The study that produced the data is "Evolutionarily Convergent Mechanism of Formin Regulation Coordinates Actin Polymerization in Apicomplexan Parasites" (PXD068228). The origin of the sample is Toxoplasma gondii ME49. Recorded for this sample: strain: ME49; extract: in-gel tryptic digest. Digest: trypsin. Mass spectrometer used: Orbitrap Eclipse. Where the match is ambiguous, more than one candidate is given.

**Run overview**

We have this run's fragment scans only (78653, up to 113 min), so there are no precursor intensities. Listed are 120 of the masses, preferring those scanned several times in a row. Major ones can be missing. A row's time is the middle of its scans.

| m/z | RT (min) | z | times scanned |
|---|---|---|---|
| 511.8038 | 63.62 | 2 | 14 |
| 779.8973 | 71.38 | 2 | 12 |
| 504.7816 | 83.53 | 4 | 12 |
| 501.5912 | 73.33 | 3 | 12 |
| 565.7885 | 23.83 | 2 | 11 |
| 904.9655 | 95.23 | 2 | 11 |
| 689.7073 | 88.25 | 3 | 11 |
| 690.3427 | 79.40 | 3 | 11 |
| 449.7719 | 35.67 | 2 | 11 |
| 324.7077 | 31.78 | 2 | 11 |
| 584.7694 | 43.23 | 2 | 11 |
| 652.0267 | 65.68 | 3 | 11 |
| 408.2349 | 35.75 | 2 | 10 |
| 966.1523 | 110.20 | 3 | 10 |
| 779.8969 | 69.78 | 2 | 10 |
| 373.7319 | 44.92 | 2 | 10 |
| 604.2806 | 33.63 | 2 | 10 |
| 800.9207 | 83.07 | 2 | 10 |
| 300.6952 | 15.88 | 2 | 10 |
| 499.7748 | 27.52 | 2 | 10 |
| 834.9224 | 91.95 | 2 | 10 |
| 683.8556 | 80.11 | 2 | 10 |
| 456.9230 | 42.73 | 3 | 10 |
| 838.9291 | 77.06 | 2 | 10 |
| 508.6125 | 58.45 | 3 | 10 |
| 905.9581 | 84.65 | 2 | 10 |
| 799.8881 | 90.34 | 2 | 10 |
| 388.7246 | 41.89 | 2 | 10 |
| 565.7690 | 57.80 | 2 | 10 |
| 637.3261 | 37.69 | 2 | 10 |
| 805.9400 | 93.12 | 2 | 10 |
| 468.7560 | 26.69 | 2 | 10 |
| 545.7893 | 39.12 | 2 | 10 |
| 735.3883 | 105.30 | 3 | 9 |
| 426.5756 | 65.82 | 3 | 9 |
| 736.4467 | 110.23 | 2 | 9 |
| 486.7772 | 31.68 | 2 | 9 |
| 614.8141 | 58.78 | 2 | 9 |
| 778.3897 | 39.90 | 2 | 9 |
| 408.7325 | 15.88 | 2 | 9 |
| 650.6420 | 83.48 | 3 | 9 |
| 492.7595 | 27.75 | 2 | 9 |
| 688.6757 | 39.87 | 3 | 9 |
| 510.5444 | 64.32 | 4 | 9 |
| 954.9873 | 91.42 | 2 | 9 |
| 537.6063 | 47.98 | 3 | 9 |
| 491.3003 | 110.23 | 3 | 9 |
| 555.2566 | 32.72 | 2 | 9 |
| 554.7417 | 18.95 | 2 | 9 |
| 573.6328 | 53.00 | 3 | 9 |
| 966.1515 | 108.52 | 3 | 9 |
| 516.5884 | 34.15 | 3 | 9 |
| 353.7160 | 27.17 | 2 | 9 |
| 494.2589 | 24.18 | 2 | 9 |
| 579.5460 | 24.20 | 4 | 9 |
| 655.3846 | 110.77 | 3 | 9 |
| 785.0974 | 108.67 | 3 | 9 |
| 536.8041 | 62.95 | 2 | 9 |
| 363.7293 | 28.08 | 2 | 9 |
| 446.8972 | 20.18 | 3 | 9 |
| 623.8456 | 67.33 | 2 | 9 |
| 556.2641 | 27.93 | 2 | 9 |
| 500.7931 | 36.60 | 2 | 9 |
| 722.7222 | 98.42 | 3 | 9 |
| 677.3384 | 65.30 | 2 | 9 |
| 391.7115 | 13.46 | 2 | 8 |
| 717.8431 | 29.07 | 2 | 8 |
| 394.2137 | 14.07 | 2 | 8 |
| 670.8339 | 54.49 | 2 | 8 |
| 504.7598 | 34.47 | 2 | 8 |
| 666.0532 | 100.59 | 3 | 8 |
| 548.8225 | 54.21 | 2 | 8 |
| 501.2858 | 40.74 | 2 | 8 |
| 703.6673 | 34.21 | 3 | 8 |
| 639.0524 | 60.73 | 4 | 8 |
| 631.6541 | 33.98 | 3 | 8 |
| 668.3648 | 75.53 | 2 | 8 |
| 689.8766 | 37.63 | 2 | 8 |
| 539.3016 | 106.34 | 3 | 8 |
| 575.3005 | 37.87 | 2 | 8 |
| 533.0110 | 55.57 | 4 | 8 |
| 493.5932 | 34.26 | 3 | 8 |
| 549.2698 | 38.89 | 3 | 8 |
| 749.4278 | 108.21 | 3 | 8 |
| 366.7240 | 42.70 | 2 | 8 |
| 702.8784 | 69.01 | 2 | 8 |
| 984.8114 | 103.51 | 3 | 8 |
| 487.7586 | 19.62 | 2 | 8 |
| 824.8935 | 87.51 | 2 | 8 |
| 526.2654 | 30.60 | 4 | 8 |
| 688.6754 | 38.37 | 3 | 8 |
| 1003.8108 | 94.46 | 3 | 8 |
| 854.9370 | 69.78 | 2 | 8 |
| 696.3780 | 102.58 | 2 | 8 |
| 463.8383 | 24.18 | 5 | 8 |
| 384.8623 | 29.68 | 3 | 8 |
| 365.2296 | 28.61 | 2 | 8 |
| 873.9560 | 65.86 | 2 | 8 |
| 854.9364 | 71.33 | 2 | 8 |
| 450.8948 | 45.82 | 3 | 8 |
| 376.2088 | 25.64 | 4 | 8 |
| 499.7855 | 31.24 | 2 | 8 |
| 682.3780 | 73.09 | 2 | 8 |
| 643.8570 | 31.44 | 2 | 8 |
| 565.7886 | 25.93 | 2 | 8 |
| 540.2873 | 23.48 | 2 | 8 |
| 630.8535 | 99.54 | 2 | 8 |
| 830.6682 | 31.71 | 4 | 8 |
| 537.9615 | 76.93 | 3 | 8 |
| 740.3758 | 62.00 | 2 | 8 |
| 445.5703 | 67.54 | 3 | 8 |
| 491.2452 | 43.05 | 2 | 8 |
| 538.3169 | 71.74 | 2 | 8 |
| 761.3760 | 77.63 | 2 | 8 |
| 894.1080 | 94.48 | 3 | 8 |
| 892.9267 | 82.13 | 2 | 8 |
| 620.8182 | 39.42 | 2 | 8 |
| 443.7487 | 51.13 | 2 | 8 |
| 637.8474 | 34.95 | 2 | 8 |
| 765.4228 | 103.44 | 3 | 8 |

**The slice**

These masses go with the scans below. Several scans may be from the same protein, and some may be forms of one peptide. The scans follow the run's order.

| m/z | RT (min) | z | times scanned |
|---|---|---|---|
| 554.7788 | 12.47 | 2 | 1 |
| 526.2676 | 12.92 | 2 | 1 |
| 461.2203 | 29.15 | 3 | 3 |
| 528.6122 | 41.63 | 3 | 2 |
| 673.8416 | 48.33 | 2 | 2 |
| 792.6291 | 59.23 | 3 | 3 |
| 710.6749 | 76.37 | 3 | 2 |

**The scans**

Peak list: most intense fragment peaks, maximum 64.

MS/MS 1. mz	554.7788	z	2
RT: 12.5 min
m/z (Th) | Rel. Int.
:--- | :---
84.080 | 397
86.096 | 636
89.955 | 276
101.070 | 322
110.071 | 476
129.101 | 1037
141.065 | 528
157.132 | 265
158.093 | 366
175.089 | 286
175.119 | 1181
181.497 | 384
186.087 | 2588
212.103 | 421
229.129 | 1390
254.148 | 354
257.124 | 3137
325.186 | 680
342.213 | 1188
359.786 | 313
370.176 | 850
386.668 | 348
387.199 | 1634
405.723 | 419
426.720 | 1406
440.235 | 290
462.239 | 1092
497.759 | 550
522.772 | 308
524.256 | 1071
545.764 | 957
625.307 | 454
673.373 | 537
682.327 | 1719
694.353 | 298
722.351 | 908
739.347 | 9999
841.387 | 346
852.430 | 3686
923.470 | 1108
Identified fragments:
86.096  immonium L/I
110.071  immonium H
158.093  a3+
175.119  y1+
186.087  b3+
229.129  a4+
257.124  b4+
370.176  y7++
387.199  y3+
426.720  y8++
462.239  y9++
497.759  y10++
524.256  y4+
625.307  y5+
682.327  y6+
722.351  b9+
739.347  y7+
852.430  y8+
923.470  y9+
Suggested sequence: GGAALGGTHPDR
Match probability: 99%

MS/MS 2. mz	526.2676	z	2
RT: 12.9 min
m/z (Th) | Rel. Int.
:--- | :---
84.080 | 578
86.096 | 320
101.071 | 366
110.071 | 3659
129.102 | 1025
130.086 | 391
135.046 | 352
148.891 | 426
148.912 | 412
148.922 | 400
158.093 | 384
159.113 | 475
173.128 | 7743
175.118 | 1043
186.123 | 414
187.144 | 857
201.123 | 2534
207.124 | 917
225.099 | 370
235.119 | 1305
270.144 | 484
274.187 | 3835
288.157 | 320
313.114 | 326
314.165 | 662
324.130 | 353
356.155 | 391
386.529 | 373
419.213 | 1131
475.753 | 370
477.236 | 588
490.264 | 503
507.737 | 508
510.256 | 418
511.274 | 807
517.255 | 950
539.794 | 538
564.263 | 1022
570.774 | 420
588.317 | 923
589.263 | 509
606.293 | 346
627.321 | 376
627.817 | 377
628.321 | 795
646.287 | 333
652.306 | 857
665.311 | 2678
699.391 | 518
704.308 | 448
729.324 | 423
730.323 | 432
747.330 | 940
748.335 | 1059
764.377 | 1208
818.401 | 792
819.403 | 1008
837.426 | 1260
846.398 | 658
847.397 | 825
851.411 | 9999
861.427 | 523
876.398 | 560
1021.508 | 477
Identified fragments:
84.080  immonium K-NH3
129.102  y1-H2O+
130.086  y1-NH3+
173.128  a2+
201.123  b2+
270.144  b3-H2O+
288.157  b3+
477.236  y5+
517.255  precursor-H2O++
564.263  y6+
665.311  y7+
764.377  y8+
851.411  y9+
Suggested sequence: TVSVTSGSGEK
Match probability: 99%

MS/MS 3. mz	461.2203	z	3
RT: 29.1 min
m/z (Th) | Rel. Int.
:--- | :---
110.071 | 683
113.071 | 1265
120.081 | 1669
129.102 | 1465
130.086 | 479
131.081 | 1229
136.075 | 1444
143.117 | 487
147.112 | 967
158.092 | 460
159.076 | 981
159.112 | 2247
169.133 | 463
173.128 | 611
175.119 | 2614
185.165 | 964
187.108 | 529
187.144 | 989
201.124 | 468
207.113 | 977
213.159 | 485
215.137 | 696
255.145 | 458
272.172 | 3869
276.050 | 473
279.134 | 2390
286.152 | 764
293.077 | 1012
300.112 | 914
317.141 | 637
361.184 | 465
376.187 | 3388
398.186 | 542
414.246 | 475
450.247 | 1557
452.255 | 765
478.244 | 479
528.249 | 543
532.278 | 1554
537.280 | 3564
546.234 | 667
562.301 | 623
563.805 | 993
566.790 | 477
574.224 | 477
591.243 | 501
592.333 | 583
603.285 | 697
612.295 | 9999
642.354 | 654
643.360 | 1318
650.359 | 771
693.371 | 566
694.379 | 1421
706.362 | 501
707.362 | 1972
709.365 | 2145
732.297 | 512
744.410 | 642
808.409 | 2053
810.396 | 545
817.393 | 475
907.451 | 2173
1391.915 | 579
Identified fragments:
120.081  immonium F
131.081  a2+
158.092  y1-NH3+
159.076  b2+
175.119  y1+
286.152  y2-NH3+
450.247  y3+
532.278  y8++
537.280  y4+
574.224  internal-C(+57.02)RPC(+57.02)
603.285  y9-H2O++
612.295  y9++
650.359  y5+
732.297  b6+
810.396  y6+
907.451  y7+
Suggested sequence: GTC(+57.02)RPC(+57.02)ISFQR
Match probability: 99%

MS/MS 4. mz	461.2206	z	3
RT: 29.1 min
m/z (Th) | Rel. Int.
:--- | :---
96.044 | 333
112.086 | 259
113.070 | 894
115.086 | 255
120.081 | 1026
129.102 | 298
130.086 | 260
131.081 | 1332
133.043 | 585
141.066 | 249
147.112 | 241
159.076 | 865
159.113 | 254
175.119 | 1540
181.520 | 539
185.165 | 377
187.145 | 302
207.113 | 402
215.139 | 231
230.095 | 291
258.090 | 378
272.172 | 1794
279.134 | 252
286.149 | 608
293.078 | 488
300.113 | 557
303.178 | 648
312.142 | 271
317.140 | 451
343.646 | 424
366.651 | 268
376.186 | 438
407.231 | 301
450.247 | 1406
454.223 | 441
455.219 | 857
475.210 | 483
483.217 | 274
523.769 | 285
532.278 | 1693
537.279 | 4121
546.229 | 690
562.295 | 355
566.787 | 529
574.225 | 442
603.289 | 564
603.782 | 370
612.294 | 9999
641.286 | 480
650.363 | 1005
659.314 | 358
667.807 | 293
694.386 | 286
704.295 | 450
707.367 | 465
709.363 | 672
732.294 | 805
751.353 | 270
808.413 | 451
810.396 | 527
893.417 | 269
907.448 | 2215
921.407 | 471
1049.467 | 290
The same precursor as scan 3 and at about the same time. Shared peaks include that scan's y1+, y3+, y4+, y5+, y6+, y7+, y8++ and y9++.
Identified fragments:
112.086  immonium R-NH3
120.081  immonium F
131.081  a2+
133.043  immonium C(cam)
141.066  b2-H2O+
159.076  b2+
175.119  y1+
230.095  internal-PC(+57.02)-CO
258.090  internal-PC(+57.02)
286.149  y2-NH3+
303.178  y2+
317.140  internal-C(+57.02)R
366.651  b6++
450.247  y3+
454.223  y7++
455.219  precursor-H2O+++
475.210  b4+
523.769  y8-NH3++
532.278  y8++
537.279  y4+
574.225  internal-C(+57.02)RPC(+57.02)
603.289  y9-H2O++
603.782  y9-NH3++
612.294  y9++
650.363  y5+
704.295  a6+
732.294  b6+
810.396  y6+
907.448  y7+
Suggested sequence: GTC(+57.02)RPC(+57.02)ISFQR
Match probability: 99%

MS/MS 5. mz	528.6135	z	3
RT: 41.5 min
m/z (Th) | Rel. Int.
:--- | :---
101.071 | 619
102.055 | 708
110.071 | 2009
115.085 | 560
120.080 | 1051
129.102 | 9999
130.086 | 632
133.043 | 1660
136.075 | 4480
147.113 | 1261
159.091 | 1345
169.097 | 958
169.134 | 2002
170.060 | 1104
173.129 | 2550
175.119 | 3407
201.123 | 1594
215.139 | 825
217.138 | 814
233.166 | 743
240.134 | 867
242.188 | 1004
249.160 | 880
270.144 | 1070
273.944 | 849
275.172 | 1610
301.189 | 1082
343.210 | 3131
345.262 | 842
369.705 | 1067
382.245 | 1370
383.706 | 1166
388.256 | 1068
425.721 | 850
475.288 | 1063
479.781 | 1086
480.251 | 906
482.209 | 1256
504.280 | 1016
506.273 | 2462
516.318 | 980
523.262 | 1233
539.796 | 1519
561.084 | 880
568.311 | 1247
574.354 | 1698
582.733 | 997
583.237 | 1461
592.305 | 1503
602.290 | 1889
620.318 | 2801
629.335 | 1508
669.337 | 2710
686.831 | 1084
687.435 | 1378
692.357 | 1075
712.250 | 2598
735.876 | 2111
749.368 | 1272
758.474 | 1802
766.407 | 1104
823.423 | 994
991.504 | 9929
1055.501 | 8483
Identified fragments:
136.075  immonium Y
173.129  a2+
175.119  y1+
201.123  b2+
240.134  internal-PAA
270.144  b3-H2O+
343.210  y3+
506.273  y4+
592.305  y10++
669.337  y5+
692.357  y12++
735.876  y13++
991.504  y9-CH4SO+
1055.501  y9+
Suggested sequence: LSSLKPAAM(+15.99)YYPAR
Match probability: 99%

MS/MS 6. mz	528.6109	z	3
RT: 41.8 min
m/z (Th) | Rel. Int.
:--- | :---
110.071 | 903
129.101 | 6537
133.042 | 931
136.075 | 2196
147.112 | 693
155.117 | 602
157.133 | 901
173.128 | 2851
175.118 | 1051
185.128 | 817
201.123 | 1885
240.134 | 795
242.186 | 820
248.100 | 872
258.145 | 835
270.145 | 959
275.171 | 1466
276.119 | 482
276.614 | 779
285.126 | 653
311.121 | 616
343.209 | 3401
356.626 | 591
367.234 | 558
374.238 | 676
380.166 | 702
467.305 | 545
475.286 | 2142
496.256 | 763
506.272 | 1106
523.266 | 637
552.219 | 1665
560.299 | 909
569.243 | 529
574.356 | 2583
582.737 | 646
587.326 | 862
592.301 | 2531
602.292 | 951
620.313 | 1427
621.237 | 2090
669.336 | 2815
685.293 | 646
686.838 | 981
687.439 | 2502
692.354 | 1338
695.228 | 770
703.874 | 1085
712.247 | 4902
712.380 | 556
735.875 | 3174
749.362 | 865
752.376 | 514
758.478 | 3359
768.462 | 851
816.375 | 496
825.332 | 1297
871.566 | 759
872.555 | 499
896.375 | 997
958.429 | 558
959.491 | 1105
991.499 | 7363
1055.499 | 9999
The same precursor as scan 5 and at about the same time. The peaks in common include scan 5's y1+, y3+, y4+, y5+, y9+, y10++, y12++ and y13++.
Identified fragments:
136.075  immonium Y
173.128  a2+
175.118  y1+
201.123  b2+
240.134  internal-PAA
270.145  b3-H2O+
343.209  y3+
506.272  y4+
560.299  y10-CH4SO++
592.301  y10++
669.336  y5+
692.354  y12++
703.874  y13-CH4SO++
735.875  y13++
752.376  y6-CH4SO+
768.462  b8+
816.375  y6+
991.499  y9-CH4SO+
1055.499  y9+
Suggested sequence: LSSLKPAAM(+15.99)YYPAR
Match probability: 90%

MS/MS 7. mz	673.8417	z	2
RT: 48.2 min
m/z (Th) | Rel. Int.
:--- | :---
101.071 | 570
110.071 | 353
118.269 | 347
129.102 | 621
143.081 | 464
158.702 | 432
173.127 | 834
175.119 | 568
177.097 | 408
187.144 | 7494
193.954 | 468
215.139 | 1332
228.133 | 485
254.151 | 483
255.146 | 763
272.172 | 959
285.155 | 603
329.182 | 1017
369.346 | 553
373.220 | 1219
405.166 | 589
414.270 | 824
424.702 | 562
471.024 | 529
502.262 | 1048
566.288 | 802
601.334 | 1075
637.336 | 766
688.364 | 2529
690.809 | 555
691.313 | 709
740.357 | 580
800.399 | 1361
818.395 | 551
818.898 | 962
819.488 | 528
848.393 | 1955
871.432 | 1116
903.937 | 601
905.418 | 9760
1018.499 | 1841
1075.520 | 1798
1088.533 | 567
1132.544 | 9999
Identified fragments:
175.119  y1+
187.144  a2+
215.139  b2+
228.133  internal-LGG
254.151  b3-H2O+
255.146  y2-NH3+
272.172  y2+
285.155  internal-GGLG
329.182  b4+
373.220  y3+
424.702  y7++
502.262  y4+
601.334  y5+
688.364  y6+
848.393  y7+
905.418  y8+
1018.499  y9+
1075.520  b11+
1132.544  y11+
Suggested sequence: TLGGLGC(+57.02)SVETPR
Match probability: 99%

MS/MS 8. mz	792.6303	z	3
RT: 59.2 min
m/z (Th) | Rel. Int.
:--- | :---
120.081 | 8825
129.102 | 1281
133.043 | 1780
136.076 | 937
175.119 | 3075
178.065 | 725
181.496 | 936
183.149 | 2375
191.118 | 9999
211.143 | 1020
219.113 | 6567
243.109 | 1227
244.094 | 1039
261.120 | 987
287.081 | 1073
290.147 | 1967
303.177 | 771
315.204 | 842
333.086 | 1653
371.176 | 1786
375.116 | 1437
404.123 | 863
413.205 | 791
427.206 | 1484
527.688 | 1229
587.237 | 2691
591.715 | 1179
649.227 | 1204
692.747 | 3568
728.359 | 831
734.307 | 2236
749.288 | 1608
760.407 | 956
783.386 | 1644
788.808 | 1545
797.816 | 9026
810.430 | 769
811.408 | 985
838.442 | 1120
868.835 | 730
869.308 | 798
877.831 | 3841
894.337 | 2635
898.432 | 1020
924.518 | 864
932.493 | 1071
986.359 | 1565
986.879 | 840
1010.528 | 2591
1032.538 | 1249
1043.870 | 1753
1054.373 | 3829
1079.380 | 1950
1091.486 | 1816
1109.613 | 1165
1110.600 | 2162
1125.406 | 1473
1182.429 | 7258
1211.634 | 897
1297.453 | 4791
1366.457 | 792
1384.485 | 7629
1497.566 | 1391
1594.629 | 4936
Identified fragments:
120.081  immonium F
133.043  immonium C(cam)
175.119  y1+
183.149  internal-PL-CO
191.118  a2+
211.143  internal-PL
219.113  b2+
244.094  internal-ADG
290.147  b3+
333.086  internal-DGC(+57.02)
371.176  internal-C(+57.02)PL
404.123  internal-ADGC(+57.02)
413.205  internal-PLSD
427.206  y3+
527.688  y7++
587.237  y4+
591.715  y9++
649.227  y10++
692.747  y11++
734.307  y5+
749.288  y12++
788.808  y13-H2O++
797.816  y13++
868.835  y14-H2O++
869.308  y14-NH3++
877.831  y14++
894.337  y6+
986.359  y16++
1043.870  b18++
1054.373  y7+
1079.380  y18++
1125.406  y8+
1182.429  y9+
1297.453  y10+
1384.485  y11+
1497.566  y12+
1594.629  y13+
Suggested sequence: AFADGC(+57.02)C(+57.02)PLSDGAC(+57.02)C(+57.02)FC(+57.02)HDR
Match probability: 99%

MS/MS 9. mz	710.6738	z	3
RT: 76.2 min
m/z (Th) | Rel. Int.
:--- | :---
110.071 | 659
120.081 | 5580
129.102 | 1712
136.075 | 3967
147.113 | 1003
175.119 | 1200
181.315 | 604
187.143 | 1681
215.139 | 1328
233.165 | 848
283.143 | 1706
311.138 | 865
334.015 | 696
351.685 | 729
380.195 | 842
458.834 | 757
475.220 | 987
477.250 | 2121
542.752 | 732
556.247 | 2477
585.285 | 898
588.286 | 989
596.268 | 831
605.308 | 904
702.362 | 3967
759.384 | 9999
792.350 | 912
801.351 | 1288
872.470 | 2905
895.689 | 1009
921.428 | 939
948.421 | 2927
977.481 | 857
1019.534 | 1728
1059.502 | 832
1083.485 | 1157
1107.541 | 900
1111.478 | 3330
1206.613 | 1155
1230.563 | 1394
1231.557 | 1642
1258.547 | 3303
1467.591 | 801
Identified fragments:
120.081  immonium F
129.102  a2+
136.075  immonium Y
147.113  y1+
283.143  internal-GPQ
311.138  internal-FY
351.685  y6++
380.195  y7++
477.250  y4+
556.247  b9++
588.286  y5-NH3+
605.308  y5+
702.362  y6+
759.384  y7+
801.351  b7+
872.470  y8+
948.421  b8+
1019.534  y9+
1083.485  a9+
1111.478  b9+
1230.563  a10+
1231.557  a10+ 13C
1258.547  b10+
Suggested sequence: GVC(+57.02)RPC(+57.02)AFYFIGPQGC(+57.02)LK
Match probability: 99%

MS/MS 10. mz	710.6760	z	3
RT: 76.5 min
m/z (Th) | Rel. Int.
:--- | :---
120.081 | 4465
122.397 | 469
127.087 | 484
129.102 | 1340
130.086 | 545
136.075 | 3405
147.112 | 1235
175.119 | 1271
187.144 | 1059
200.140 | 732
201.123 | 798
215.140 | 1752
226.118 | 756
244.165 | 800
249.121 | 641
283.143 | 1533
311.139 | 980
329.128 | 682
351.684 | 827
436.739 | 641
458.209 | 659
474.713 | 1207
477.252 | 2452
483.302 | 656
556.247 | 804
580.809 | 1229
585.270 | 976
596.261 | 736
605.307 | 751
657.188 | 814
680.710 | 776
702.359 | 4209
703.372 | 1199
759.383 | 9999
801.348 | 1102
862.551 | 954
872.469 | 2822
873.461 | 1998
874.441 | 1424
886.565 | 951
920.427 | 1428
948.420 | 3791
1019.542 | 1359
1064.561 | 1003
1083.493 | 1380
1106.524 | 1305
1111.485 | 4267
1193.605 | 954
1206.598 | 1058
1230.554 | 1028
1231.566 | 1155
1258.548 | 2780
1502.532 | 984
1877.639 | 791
The same precursor as scan 9 and at about the same time. The peaks in common include that scan's y1+, y4+, y5+, y6+, y6++, y7+, y8+ and y9+.
Identified fragments:
120.081  immonium F
129.102  a2+
130.086  y1-NH3+
136.075  immonium Y
147.112  y1+
226.118  internal-PQ
283.143  internal-GPQ
311.139  internal-FY
329.128  internal-PC(+57.02)A
351.684  y6++
436.739  y8++
458.209  internal-FYF
474.713  b8++
477.252  y4+
556.247  b9++
605.307  y5+
702.359  y6+
759.383  y7+
801.348  b7+
872.469  y8+
920.427  a8+
948.420  b8+
1019.542  y9+
1083.493  a9+
1111.485  b9+
1230.554  a10+
1231.566  a10+ 13C
1258.548  b10+
Suggested sequence: GVC(+57.02)RPC(+57.02)AFYFIGPQGC(+57.02)LK
Match probability: 99%

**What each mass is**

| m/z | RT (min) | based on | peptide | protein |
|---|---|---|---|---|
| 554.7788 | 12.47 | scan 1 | GGAALGGTHPDR | C3H1-type domain-containing protein (A0A125YVV8) |
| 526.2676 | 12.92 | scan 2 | TVSVTSGSGEK | C3H1-type domain-containing protein (A0A125YVV8) |
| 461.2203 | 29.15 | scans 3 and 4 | GTC(+57.02)RPC(+57.02)ISFQR | C3H1-type domain-containing protein (A0A125YVV8) |
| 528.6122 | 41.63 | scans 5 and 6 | LSSLKPAAM(+15.99)YYPAR | C3H1-type domain-containing protein (A0A125YVV8) |
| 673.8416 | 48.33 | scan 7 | TLGGLGC(+57.02)SVETPR | C3H1-type domain-containing protein (A0A125YVV8) |
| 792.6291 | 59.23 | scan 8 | AFADGC(+57.02)C(+57.02)PLSDGAC(+57.02)C(+57.02)FC(+57.02)HDR | C3H1-type domain-containing protein (A0A125YVV8) |
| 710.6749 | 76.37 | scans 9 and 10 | GVC(+57.02)RPC(+57.02)AFYFIGPQGC(+57.02)LK | C3H1-type domain-containing protein (A0A125YVV8) |

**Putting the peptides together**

- Scans 1, 2, 3, 4, 5, 6, 7, 8, 9 and 10: 7 peptides of C3H1-type domain-containing protein (TGME49_212220, A0A125YVV8). These scans cover residues 438-457, 464-477, 544-555, 661-673, 681-691, 753-770 and 799-809 of its 981 residues.